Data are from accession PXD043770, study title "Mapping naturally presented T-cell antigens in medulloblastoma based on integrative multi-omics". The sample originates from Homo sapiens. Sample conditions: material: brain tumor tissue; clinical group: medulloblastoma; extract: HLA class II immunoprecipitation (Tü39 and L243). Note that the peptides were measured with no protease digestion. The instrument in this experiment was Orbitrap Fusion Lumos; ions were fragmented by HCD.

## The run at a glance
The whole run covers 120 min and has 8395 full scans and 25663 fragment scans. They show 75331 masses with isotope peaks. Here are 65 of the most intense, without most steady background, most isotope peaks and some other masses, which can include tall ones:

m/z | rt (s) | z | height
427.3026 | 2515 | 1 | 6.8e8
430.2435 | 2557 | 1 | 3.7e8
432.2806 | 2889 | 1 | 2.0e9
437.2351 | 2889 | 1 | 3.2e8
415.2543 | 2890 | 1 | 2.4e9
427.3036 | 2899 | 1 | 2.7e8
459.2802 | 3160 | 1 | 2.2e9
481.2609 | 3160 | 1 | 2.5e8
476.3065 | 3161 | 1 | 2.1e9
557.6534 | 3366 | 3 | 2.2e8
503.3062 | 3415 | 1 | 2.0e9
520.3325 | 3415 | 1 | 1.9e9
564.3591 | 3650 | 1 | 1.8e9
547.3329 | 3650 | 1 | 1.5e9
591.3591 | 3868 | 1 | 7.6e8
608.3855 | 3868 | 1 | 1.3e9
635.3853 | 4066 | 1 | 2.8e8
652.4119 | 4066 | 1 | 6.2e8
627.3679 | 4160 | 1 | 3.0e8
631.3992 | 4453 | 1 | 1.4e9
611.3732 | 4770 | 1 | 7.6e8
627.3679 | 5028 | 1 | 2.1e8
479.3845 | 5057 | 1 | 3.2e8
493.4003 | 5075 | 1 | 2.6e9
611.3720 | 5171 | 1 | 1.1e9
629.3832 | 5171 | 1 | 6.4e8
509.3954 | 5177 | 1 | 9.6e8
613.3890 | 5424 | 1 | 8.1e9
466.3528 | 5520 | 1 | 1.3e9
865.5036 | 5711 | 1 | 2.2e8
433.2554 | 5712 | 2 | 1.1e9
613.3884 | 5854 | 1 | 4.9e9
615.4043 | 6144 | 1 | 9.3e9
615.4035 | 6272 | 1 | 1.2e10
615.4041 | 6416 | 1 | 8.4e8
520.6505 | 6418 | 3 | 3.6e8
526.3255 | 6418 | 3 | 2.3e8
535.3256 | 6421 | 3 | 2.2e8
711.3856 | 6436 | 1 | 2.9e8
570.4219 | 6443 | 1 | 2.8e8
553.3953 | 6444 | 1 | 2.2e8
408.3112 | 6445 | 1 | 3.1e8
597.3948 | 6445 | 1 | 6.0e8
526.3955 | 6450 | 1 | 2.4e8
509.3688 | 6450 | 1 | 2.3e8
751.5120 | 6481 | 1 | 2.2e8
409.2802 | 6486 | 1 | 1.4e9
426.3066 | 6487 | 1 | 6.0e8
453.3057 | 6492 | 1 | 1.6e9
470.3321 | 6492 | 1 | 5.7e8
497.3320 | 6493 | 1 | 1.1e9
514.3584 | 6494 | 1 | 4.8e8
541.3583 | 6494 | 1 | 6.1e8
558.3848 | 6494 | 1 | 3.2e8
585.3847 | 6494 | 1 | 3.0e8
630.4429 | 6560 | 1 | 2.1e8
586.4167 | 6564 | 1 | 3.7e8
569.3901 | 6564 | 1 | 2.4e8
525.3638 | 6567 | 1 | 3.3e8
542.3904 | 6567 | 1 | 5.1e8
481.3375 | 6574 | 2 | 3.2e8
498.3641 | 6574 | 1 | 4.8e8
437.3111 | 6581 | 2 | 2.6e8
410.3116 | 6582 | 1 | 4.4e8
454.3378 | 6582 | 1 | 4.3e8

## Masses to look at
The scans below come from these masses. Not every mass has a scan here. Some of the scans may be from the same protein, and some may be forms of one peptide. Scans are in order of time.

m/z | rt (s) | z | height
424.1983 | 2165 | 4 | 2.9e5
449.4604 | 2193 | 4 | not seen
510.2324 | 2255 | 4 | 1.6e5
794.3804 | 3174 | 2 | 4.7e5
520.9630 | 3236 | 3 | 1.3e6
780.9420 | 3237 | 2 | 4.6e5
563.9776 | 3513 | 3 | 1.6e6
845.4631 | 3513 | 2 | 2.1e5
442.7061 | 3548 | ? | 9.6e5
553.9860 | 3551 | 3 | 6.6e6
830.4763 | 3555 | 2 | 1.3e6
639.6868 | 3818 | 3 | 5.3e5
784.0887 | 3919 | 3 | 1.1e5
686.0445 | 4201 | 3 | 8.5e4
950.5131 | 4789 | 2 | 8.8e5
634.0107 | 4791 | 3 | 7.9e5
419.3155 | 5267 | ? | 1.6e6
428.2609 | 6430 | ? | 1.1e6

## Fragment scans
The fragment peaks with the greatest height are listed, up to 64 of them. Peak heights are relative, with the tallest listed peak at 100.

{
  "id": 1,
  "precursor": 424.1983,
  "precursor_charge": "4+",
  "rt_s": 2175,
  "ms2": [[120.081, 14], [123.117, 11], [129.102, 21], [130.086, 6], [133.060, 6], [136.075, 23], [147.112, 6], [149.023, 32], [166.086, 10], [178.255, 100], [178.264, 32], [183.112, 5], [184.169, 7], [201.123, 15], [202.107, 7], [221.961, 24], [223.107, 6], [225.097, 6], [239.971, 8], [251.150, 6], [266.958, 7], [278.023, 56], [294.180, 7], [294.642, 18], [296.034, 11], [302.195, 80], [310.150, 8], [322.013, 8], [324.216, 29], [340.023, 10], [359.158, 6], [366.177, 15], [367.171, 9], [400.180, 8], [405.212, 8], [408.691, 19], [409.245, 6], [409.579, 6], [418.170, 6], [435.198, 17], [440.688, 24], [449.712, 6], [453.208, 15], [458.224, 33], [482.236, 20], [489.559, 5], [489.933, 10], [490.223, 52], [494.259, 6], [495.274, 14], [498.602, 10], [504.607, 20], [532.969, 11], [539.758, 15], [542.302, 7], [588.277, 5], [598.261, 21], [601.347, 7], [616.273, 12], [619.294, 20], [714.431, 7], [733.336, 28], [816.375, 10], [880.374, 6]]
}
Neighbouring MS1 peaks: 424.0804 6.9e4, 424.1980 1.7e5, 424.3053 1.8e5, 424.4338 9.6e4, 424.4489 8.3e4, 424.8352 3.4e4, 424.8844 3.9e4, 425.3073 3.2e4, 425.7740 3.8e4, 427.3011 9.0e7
Sequence: DLHSYVVM(+15.99)NHGRSY - near certain, 99%
Source protein: Nidogen-1 (NID1, P14543)
Marked peaks: y4+ at 482.236, y5+ at 619.294, y5++ at 310.150, y6+ at 733.336, y6++ at 367.171, y7+ at 880.374, y7++ at 440.688, y8++ at 490.223, y9++ at 539.758, b3+ at 366.177, b4+ at 453.208, b5+ at 616.273, y7-CH4SO+ at 816.375, y7-CH4SO++ at 408.691, y8-CH4SO++ at 458.224, b4-H2O+ at 435.198, b5-H2O+ at 598.261, a2+ at 201.123, a5+ at 588.277, imm(Y) at 136.075

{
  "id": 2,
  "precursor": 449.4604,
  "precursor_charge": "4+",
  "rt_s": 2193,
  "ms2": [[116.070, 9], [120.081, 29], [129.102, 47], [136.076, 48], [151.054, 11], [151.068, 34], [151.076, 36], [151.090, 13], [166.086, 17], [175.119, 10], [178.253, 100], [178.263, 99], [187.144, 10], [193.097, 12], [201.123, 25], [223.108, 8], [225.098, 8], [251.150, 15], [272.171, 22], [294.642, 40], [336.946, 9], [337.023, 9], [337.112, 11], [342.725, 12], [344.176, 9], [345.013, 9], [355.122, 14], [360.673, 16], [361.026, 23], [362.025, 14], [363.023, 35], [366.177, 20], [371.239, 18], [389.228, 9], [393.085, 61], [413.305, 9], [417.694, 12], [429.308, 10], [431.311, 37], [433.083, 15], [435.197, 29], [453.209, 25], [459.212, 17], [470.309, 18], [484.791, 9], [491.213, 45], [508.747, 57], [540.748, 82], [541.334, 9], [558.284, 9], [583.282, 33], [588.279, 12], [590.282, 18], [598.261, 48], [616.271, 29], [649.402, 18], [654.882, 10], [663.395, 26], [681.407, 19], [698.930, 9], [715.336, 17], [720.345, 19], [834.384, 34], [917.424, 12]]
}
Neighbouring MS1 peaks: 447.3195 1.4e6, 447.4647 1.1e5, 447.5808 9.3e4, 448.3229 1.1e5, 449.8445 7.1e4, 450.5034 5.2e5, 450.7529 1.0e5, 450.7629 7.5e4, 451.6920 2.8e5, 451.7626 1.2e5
Relative to scan 1, the neutral mass is about 101.05 Da heavier. The peaks in common include scan 1's b3+, b4+ and b5+. Moved by the same mass, divided by the ion's charge: scan 1's y4+ to 583.282 (y5+ here), y5+ to 720.345 (y6+ here), y5++ to 360.673 (y6++ here), y6+ to 834.384 (y7+ here), y6++ to 417.694 (y7++ here).
Sequence: DLHSYVVM(+15.99)NHGRSYT - near certain, 99%
Source protein: Nidogen-1 (NID1, P14543)
Marked peaks: y5+ at 583.282, y6+ at 720.345, y6++ at 360.673, y7+ at 834.384, y7++ at 417.694, y8++ at 491.213, y9++ at 540.748, y10++ at 590.282, b3+ at 366.177, b4+ at 453.209, b5+ at 616.271, b6+ at 715.336, y8-CH4SO+ at 917.424, y8-CH4SO++ at 459.212, y9-CH4SO++ at 508.747, y10-CH4SO++ at 558.284, b4-H2O+ at 435.197, b5-H2O+ at 598.261, a2+ at 201.123, a5+ at 588.279, imm(Y) at 136.076

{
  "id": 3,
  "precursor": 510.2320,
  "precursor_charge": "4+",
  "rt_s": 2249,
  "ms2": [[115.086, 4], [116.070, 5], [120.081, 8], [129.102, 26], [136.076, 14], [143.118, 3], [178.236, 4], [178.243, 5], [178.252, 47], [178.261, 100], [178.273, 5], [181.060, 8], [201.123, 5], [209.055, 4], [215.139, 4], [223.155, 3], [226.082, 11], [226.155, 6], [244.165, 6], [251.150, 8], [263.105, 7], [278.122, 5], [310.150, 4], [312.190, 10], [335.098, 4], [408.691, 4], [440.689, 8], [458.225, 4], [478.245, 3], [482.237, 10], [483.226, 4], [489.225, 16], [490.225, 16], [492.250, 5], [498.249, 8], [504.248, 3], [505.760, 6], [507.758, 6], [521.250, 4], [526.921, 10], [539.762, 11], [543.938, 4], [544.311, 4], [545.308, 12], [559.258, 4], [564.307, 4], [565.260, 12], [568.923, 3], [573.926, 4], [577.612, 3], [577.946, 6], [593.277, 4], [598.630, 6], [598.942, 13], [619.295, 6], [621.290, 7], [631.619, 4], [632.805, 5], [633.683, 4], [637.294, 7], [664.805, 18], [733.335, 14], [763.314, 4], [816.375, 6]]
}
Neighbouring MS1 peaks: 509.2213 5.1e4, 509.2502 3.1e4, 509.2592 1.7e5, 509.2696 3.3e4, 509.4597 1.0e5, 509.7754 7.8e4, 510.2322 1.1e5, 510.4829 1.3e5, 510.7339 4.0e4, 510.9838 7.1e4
Relative to scan 1, this peptide measures about 344.13 Da heavier. The peaks in common include that scan's y4+, y5+, y5++, y6+, y7++, y8++ and y9++.
Sequence: ENTDLHSYVVM(+15.99)NHGRSY - near certain, 99%
Source protein: Nidogen-1 (NID1, P14543)
Marked peaks: y4+ at 482.237, y5+ at 619.295, y5++ at 310.150, y6+ at 733.335, y7++ at 440.689, y8++ at 490.225, y9++ at 539.762, y10++ at 621.290, y11++ at 664.805, y12+++ at 489.225, y13+++ at 526.921, y14+++ at 565.260, y15+++ at 598.942, y7-CH4SO+ at 816.375, y7-CH4SO++ at 408.691, y8-CH4SO++ at 458.225, y9-CH4SO++ at 507.758, y11-CH4SO++ at 632.805, b2-H2O+ at 226.082, imm(Y) at 136.076

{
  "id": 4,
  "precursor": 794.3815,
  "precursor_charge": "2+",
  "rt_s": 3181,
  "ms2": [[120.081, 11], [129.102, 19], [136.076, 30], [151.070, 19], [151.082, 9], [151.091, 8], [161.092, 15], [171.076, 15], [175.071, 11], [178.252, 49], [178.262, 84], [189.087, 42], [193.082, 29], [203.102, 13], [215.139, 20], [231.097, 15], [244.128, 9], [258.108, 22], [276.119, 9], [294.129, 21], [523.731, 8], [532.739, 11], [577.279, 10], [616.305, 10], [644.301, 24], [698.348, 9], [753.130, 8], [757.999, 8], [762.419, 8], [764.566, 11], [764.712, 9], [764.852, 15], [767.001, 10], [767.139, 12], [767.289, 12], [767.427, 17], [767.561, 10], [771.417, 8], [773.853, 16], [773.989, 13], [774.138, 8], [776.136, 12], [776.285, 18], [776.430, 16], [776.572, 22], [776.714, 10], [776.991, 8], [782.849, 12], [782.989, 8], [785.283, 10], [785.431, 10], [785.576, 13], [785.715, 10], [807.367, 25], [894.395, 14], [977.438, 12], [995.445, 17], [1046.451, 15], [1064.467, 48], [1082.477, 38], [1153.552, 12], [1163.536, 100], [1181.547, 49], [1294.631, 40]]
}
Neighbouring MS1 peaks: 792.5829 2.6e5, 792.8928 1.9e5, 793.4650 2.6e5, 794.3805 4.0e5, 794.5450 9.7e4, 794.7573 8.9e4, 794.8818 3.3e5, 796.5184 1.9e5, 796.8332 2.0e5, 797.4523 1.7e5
Sequence: TELYHYSTSVITSS - near certain, 99%
Source protein: Nidogen-1 (NID1, P14543)
Marked peaks: y2+ at 193.082, y3+ at 294.129, b2+ at 231.097, b5+ at 644.301, b6+ at 807.367, b7+ at 894.395, b8+ at 995.445, b9+ at 1082.477, b10+ at 1181.547, b11+ at 1294.631, b12++ at 698.348, y2-H2O+ at 175.071, y3-H2O+ at 276.119, b8-H2O+ at 977.438, b9-H2O+ at 1064.467, b9-H2O++ at 532.739, b10-H2O+ at 1163.536, a2+ at 203.102, a5+ at 616.305, a10+ at 1153.552, internal ST-CO at 161.092, internal ST-H2O at 171.076, internal ST at 189.087, internal IT at 215.139, internal LYHY at 577.279, imm(Y) at 136.076

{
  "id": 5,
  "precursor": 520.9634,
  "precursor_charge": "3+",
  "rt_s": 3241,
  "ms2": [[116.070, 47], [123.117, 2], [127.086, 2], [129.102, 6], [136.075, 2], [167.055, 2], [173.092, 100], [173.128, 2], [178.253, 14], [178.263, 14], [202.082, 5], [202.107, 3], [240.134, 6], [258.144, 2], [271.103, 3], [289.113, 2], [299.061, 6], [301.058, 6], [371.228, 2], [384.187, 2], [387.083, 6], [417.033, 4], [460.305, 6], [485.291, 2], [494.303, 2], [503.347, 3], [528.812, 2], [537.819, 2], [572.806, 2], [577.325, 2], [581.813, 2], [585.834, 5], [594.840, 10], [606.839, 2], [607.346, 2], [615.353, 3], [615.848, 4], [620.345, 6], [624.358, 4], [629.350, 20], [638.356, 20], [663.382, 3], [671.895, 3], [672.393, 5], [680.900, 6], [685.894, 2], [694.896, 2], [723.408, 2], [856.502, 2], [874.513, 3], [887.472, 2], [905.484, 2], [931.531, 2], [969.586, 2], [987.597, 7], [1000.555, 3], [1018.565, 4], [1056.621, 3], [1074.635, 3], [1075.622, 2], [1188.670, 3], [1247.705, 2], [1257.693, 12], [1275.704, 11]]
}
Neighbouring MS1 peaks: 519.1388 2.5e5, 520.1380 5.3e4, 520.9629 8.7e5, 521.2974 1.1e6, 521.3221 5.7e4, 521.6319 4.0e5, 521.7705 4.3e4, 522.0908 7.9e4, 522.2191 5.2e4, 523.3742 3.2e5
Sequence: EKILRYALSNSIGP - near certain, 99%
Source protein: Nidogen-1 (NID1, P14543)
Marked peaks: y1+ at 116.070, y2+ at 173.092, b2+ at 258.144, b3+ at 371.228, b7+ at 874.513, b8+ at 987.597, b8++ at 494.303, b9+ at 1074.635, b9++ at 537.819, b10+ at 1188.670, b10++ at 594.840, b11+ at 1275.704, b11++ at 638.356, b12++ at 694.896, b13++ at 723.408, b2-H2O+ at 240.134, b7-H2O+ at 856.502, b8-H2O+ at 969.586, b9-H2O+ at 1056.621, b9-H2O++ at 528.812, b10-H2O++ at 585.834, b11-H2O+ at 1257.693, b11-H2O++ at 629.350, b12-H2O++ at 685.894, a11+ at 1247.705, internal SN at 202.082, internal SNS-H2O at 271.103, internal SNS at 289.113, imm(Y) at 136.075

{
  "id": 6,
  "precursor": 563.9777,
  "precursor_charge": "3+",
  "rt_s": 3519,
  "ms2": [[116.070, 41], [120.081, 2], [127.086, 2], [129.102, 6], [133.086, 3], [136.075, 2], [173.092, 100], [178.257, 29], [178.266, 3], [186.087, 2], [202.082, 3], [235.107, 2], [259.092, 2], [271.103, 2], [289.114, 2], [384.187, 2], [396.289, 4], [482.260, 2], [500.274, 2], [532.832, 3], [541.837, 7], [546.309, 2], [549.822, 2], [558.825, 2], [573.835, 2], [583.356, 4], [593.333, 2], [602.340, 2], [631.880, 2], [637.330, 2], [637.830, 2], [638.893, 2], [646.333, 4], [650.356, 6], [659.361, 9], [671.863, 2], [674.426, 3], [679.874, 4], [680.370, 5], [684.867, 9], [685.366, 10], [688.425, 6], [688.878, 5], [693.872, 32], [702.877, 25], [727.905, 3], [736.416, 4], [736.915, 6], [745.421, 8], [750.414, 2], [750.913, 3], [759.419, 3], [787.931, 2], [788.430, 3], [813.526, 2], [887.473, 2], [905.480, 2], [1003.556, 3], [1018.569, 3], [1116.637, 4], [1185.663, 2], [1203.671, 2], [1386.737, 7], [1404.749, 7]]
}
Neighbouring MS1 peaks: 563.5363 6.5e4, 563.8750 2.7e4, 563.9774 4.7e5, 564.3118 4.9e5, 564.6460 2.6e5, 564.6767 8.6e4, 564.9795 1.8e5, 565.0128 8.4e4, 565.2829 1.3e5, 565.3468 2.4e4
Against scan 5, this peptide measures about 129.04 Da heavier. Recurring here: that scan's y1+ and y2+. Moved by the same mass, divided by the ion's charge: scan 5's b3+ to 500.274 (b4+ here), b7+ to 1003.556 (b8+ here), b8+ to 1116.637 (b9+ here), b8++ to 558.825 (b9++ here), b9+ to 1203.671 (b10+ here).
Sequence: EEKILRYALSNSIGP - near certain, 99%
Source protein: Nidogen-1 (NID1, P14543)
Marked peaks: y1+ at 116.070, y2+ at 173.092, b2+ at 259.092, b4+ at 500.274, b8+ at 1003.556, b9+ at 1116.637, b9++ at 558.825, b10+ at 1203.671, b10++ at 602.340, b11++ at 659.361, b12+ at 1404.749, b12++ at 702.877, b13++ at 759.419, b14++ at 787.931, b4-H2O+ at 482.260, b9-H2O++ at 549.822, b10-H2O+ at 1185.663, b10-H2O++ at 593.333, b11-H2O++ at 650.356, b12-H2O+ at 1386.737, b12-H2O++ at 693.872, b13-H2O++ at 750.414, internal SN at 202.082, internal YA at 235.107, internal SNS-H2O at 271.103, internal SNS at 289.114, imm(Y) at 136.075, b13-H2O++ isotope at 750.913, b14++ isotope at 788.430

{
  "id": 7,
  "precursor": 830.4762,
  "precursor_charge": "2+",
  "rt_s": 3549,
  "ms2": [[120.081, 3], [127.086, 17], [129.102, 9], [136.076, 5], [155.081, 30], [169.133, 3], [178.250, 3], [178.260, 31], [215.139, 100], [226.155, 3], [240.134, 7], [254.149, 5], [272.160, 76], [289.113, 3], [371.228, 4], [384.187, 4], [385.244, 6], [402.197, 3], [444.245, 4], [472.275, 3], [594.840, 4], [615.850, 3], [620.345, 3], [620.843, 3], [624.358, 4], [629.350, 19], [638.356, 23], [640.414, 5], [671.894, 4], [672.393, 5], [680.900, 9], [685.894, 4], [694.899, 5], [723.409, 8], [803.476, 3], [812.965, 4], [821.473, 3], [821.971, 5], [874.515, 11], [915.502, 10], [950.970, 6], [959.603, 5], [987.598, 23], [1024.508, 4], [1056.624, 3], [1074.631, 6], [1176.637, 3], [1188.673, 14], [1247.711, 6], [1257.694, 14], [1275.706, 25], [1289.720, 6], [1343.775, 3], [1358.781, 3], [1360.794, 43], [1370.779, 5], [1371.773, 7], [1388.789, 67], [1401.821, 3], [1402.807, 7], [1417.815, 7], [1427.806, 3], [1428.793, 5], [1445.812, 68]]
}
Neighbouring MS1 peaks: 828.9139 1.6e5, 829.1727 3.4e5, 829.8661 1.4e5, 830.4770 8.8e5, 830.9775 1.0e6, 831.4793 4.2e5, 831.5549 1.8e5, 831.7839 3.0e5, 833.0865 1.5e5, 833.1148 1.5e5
Compared with scan 5, the neutral mass is about 99.07 Da heavier. Recurring here: scan 5's b8+, b9+, b10+, b10++, b11+, b11++, b12++ and b13++. Shifted by that mass: scan 5's y1+ to 215.139 (y2+ here), y2+ to 272.160 (y3+ here).
Sequence: EKILRYALSNSIGPV - near certain, 99%
Source protein: Nidogen-1 (NID1, P14543)
Marked peaks: y2+ at 215.139, y3+ at 272.160, y4+ at 385.244, y5+ at 472.275, y11+ at 1176.637, y12+ at 1289.720, y13+ at 1402.807, b3+ at 371.228, b5+ at 640.414, b6+ at 803.476, b7+ at 874.515, b8+ at 987.598, b9+ at 1074.631, b10+ at 1188.673, b10++ at 594.840, b11+ at 1275.706, b11++ at 638.356, b12+ at 1388.789, b12++ at 694.899, b13+ at 1445.812, b13++ at 723.409, y3-H2O+ at 254.149, b2-H2O+ at 240.134, b9-H2O+ at 1056.624, b11-H2O+ at 1257.694, b11-H2O++ at 629.350, b12-H2O+ at 1370.779, b12-NH3+ at 1371.773, b12-H2O++ at 685.894, b13-H2O+ at 1427.806, b13-NH3+ at 1428.793, a8+ at 959.603, a11+ at 1247.711, a12+ at 1360.794, a13+ at 1417.815, prec-H2O++ at 821.473, internal GP-CO at 127.086, internal GP at 155.081, internal SNS at 289.113, internal LSNS at 402.197, imm(Y) at 136.076, prec-H2O++ isotope at 821.971

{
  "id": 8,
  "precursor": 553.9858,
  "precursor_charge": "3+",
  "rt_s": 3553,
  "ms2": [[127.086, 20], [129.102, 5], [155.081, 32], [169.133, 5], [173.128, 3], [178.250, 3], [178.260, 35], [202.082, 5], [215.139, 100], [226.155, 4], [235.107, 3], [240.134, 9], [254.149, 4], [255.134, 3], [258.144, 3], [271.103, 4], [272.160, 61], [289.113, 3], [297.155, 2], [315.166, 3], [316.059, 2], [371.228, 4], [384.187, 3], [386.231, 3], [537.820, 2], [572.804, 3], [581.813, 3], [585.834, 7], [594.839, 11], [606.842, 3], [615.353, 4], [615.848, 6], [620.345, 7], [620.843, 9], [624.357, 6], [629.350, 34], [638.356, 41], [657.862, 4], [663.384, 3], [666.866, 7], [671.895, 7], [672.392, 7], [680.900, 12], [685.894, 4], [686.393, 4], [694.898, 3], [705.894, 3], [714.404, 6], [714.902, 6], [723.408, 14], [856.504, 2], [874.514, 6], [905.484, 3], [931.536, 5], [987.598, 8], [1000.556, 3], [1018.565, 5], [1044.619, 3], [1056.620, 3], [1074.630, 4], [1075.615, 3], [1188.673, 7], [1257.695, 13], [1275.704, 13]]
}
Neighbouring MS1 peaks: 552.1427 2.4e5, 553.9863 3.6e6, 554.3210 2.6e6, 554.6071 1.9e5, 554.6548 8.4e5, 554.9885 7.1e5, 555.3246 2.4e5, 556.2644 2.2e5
Same neutral mass as scan 7, in a different charge state and at about the same time. Recurring here: scan 7's b10+, b10++, b11+, b11++, b12++, b13++, y2+ and y3+.
Sequence: EKILRYALSNSIGPV - near certain, 99%
Source protein: Nidogen-1 (NID1, P14543)
Marked peaks: y2+ at 215.139, y3+ at 272.160, b2+ at 258.144, b3+ at 371.228, b7+ at 874.514, b8+ at 987.598, b9+ at 1074.630, b9++ at 537.820, b10+ at 1188.673, b10++ at 594.839, b11+ at 1275.704, b11++ at 638.356, b12++ at 694.898, b13++ at 723.408, y3-H2O+ at 254.149, b2-H2O+ at 240.134, b7-H2O+ at 856.504, b9-H2O+ at 1056.620, b10-H2O++ at 585.834, b11-H2O+ at 1257.695, b11-H2O++ at 629.350, b12-H2O++ at 685.894, b13-H2O++ at 714.404, b13-NH3++ at 714.902, internal GP-CO at 127.086, internal GP at 155.081, internal SN at 202.082, internal YA at 235.107, internal SNS-H2O at 271.103, internal SNS at 289.113, internal LSN-H2O at 297.155, internal LSN at 315.166, b12-H2O++ isotope at 686.393

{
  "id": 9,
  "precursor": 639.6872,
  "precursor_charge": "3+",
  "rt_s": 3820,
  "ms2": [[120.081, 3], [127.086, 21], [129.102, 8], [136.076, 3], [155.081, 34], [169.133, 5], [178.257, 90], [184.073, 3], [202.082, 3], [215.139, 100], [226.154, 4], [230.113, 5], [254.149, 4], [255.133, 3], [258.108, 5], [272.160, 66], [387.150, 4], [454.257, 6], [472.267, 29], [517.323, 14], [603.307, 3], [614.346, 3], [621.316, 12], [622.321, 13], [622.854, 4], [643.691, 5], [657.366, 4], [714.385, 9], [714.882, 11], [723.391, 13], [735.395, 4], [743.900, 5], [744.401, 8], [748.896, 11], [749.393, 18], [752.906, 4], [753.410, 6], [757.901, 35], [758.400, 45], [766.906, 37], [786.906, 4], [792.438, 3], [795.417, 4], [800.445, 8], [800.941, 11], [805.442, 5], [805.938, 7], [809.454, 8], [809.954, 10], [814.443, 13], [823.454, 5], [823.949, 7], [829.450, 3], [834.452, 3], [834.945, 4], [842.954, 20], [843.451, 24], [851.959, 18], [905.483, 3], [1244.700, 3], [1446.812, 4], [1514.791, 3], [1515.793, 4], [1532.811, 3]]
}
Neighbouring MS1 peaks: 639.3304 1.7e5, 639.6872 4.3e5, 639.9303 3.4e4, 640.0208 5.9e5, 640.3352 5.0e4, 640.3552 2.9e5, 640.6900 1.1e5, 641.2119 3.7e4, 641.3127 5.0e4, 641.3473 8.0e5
Compared with scan 7, the neutral mass is about 257.10 Da heavier. The peaks in common include that scan's y2+ and y3+. Shifted by that mass, divided by the ion's charge: scan 7's b8+ to 1244.700 (b10+ here), b10++ to 723.391 (b12++ here), b11+ to 1532.811 (b13+ here), b11++ to 766.906 (b13++ here), b12++ to 823.454 (b14++ here).
Sequence: QEEKILRYALSNSIGPV - very likely, 90%
Source protein: Nidogen-1 (NID1, P14543)
Marked peaks: y2+ at 215.139, y3+ at 272.160, b2+ at 258.108, b3+ at 387.150, b10+ at 1244.700, b10++ at 622.854, b12++ at 723.391, b13+ at 1532.811, b13++ at 766.906, b14++ at 823.454, b15++ at 851.959, y3-H2O+ at 254.149, b10-NH3++ at 614.346, b11-H2O++ at 657.366, b12-H2O++ at 714.385, b12-NH3++ at 714.882, b13-H2O+ at 1514.791, b13-NH3+ at 1515.793, b13-H2O++ at 757.901, b13-NH3++ at 758.400, b14-H2O++ at 814.443, b15-H2O++ at 842.954, b15-NH3++ at 843.451, a2+ at 230.113, internal GP-CO at 127.086, internal GP at 155.081, internal SN-H2O at 184.073, internal SN at 202.082, imm(Y) at 136.076, b14++ isotope at 823.949

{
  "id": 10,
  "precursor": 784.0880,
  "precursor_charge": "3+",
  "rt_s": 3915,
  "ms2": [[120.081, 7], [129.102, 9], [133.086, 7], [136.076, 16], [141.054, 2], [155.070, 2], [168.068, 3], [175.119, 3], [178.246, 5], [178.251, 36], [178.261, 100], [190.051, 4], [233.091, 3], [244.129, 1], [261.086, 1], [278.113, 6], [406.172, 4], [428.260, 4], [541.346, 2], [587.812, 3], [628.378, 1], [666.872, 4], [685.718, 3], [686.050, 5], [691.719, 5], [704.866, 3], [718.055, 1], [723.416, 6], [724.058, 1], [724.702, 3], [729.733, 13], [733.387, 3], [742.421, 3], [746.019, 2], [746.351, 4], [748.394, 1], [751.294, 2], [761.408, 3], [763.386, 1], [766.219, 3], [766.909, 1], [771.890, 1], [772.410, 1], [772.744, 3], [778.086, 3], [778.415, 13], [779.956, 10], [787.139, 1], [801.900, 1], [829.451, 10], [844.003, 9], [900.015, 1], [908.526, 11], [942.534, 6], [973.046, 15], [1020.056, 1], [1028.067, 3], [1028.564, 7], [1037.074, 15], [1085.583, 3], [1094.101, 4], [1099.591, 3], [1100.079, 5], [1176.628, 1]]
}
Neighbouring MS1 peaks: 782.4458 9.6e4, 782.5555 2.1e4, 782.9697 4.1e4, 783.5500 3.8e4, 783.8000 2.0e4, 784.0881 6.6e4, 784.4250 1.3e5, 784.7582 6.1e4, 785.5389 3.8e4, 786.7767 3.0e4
Sequence: YNQEEKILRYALSNSIGPVR - near certain, 99%
Source protein: Nidogen-1 (NID1, P14543)
Marked peaks: y1+ at 175.119, y4+ at 428.260, y5+ at 541.346, y6+ at 628.378, y7+ at 742.421, y8+ at 829.451, y9+ at 942.534, y11+ at 1176.628, y12++ at 666.872, y13++ at 723.416, y14++ at 779.956, y15++ at 844.003, y16++ at 908.526, y17++ at 973.046, y18++ at 1037.074, y18+++ at 691.719, y19++ at 1094.101, y19+++ at 729.733, b2+ at 278.113, b3+ at 406.172, b9++ at 587.812, b11++ at 704.866, b12++ at 761.408, y16-NH3++ at 900.015, y18-H2O++ at 1028.067, y18-NH3++ at 1028.564, y19-NH3++ at 1085.583, b2-NH3+ at 261.086, prec-H2O+++ at 778.086, prec-NH3+++ at 778.415, imm(Y) at 136.076

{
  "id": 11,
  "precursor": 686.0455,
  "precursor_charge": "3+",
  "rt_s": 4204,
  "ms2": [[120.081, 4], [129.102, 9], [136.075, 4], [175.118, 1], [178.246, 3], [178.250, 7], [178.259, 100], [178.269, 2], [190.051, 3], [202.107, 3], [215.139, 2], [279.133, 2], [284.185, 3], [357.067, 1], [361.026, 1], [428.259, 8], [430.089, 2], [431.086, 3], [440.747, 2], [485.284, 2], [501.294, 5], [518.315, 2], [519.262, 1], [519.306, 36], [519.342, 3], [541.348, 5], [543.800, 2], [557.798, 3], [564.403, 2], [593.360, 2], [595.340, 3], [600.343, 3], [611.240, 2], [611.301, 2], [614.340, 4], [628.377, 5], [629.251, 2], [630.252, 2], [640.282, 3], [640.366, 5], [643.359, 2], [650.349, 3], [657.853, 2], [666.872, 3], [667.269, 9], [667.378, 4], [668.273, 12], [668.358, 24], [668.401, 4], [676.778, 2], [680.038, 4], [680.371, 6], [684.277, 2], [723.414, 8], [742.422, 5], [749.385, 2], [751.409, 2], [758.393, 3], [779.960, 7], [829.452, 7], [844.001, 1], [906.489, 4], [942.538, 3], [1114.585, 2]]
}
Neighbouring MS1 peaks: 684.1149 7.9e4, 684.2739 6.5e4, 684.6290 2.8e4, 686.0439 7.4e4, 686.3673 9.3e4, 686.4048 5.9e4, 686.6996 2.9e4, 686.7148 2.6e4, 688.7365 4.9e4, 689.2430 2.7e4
Against scan 10, the neutral mass is about 294.13 Da lighter. The peaks in common include that scan's y6+, y7+, y8+, y9+, y12++, y13++, y14++ and y15++. Shifted by that mass, divided by the ion's charge: that scan's b9++ to 440.747 (b7++ here), b11++ to 557.798 (b9++ here), b12++ to 614.340 (b10++ here).
Sequence: (-17.03)-QEEKILRYALSNSIGPVR - near certain, 99%
Source protein: Nidogen-1 (NID1, P14543)
Marked peaks: y1+ at 175.118, y4+ at 428.259, y5+ at 541.348, y6+ at 628.377, y7+ at 742.422, y8+ at 829.452, y9+ at 942.538, y12++ at 666.872, y13++ at 723.414, y14++ at 779.960, y15++ at 844.001, b5+ at 611.301, b7++ at 440.747, b9+ at 1114.585, b9++ at 557.798, b10++ at 614.340, b11++ at 657.853, b13++ at 758.393, b13-H2O++ at 749.385, prec-H2O+++ at 680.038, prec-NH3+++ at 680.371, imm(Y) at 136.075

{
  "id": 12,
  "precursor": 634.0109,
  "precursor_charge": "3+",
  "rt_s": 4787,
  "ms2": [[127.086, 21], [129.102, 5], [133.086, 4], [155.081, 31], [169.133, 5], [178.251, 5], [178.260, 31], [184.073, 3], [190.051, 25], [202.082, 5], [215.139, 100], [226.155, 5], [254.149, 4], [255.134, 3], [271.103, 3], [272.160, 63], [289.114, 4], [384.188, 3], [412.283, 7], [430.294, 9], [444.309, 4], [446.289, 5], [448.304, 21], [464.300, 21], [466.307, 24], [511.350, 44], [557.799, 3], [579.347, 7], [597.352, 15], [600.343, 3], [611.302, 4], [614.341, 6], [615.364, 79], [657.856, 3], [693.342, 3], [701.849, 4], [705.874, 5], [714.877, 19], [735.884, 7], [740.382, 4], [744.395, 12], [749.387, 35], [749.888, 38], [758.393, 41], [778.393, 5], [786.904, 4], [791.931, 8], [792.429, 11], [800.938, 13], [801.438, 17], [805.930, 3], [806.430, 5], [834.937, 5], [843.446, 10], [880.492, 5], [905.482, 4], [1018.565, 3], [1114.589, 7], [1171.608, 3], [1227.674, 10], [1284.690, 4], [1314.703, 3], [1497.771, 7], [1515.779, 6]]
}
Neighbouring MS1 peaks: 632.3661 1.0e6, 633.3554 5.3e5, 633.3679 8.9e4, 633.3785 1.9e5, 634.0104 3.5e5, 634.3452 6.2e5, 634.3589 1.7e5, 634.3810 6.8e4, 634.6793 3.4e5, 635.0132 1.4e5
Compared with scan 9, this peptide measures about 17.03 Da lighter. Shared peaks include scan 9's y2+ and y3+. Shifted by that mass, divided by the ion's charge: scan 9's b10+ to 1227.674, b10++ to 614.341, b12++ to 714.877, b13+ to 1515.779, b13++ to 758.393.
Sequence: (-17.03)-QEEKILRYALSNSIGPV - near certain, 99%
Source protein: Nidogen-1 (NID1, P14543)
Marked peaks: y2+ at 215.139, y3+ at 272.160, b5+ at 611.302, b7+ at 880.492, b9+ at 1114.589, b9++ at 557.799, b10+ at 1227.674, b10++ at 614.341, b11+ at 1314.703, b11++ at 657.856, b12++ at 714.877, b13+ at 1515.779, b13++ at 758.393, b15++ at 843.446, y3-H2O+ at 254.149, b12-H2O++ at 705.874, b13-H2O+ at 1497.771, b13-H2O++ at 749.387, b14-H2O++ at 805.930, b14-NH3++ at 806.430, b15-NH3++ at 834.937, internal GP-CO at 127.086, internal GP at 155.081, internal SN-H2O at 184.073, internal SN at 202.082, internal SNS-H2O at 271.103, internal SNS at 289.114, b13-H2O++ isotope at 749.888

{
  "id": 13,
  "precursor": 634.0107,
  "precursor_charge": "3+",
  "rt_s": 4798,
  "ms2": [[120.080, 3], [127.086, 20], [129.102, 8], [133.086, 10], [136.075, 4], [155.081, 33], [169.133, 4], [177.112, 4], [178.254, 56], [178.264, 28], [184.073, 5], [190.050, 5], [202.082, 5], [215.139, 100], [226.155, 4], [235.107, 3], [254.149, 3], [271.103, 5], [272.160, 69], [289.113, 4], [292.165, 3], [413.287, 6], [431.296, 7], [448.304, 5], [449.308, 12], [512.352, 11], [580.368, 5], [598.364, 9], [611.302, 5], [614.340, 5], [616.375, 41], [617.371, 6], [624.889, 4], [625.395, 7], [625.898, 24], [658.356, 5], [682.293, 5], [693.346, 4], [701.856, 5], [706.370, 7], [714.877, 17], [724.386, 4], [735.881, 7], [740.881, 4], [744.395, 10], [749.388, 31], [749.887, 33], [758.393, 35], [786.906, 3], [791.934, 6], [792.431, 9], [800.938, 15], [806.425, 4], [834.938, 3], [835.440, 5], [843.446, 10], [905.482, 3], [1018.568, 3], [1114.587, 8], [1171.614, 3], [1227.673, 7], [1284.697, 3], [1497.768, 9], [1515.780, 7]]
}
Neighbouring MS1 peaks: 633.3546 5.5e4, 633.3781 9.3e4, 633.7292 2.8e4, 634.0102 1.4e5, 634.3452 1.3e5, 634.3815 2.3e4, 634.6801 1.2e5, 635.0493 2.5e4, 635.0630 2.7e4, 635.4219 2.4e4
Same precursor as scan 12 and at about the same time. Recurring here: that scan's b10+, b10++, b12++, b13+, b13++, b15++, y2+ and y3+.
Sequence: (-17.03)-QEEKILRYALSNSIGPV - near certain, 99%
Source protein: Nidogen-1 (NID1, P14543)
Marked peaks: y2+ at 215.139, y3+ at 272.160, b5+ at 611.302, b6+ at 724.386, b9+ at 1114.587, b10+ at 1227.673, b10++ at 614.340, b12++ at 714.877, b13+ at 1515.780, b13++ at 758.393, b15++ at 843.446, y3-H2O+ at 254.149, b6-H2O+ at 706.370, b13-H2O+ at 1497.768, b13-H2O++ at 749.388, b14-NH3++ at 806.425, b15-NH3++ at 834.938, internal GP-CO at 127.086, internal GP at 155.081, internal SN-H2O at 184.073, internal SN at 202.082, internal YA at 235.107, internal SNS-H2O at 271.103, internal SNS at 289.113, imm(Y) at 136.075, b13-H2O++ isotope at 749.887, b15-NH3++ isotope at 835.440

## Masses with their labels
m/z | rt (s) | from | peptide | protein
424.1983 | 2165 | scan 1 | DLHSYVVM(+15.99)NHGRSY | NID1
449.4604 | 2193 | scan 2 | DLHSYVVM(+15.99)NHGRSYT | NID1
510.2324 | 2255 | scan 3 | ENTDLHSYVVM(+15.99)NHGRSY | NID1
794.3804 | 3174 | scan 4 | TELYHYSTSVITSS | NID1
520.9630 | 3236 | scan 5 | EKILRYALSNSIGP | NID1
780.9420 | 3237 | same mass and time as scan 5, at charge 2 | EKILRYALSNSIGP | NID1
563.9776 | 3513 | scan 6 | EEKILRYALSNSIGP | NID1
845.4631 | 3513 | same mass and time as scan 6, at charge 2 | EEKILRYALSNSIGP | NID1
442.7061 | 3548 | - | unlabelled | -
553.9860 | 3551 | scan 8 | EKILRYALSNSIGPV | NID1
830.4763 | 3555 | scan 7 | EKILRYALSNSIGPV | NID1
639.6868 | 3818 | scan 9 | QEEKILRYALSNSIGPV | NID1
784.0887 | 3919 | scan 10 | YNQEEKILRYALSNSIGPVR | NID1
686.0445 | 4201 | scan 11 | (-17.03)-QEEKILRYALSNSIGPVR | NID1
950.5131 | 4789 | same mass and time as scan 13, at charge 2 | (-17.03)-QEEKILRYALSNSIGPV | NID1
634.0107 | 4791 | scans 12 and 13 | (-17.03)-QEEKILRYALSNSIGPV | NID1
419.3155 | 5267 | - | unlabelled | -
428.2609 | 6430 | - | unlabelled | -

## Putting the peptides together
- Scans 1, 2, 3, 4, 5, 6, 7, 8, 9, 10, 11, 12 and 13: 10 peptides of Nidogen-1 (NID1, P14543). These scans cover residues 454-471, 571-584 and 642-661 of its 1247 residues.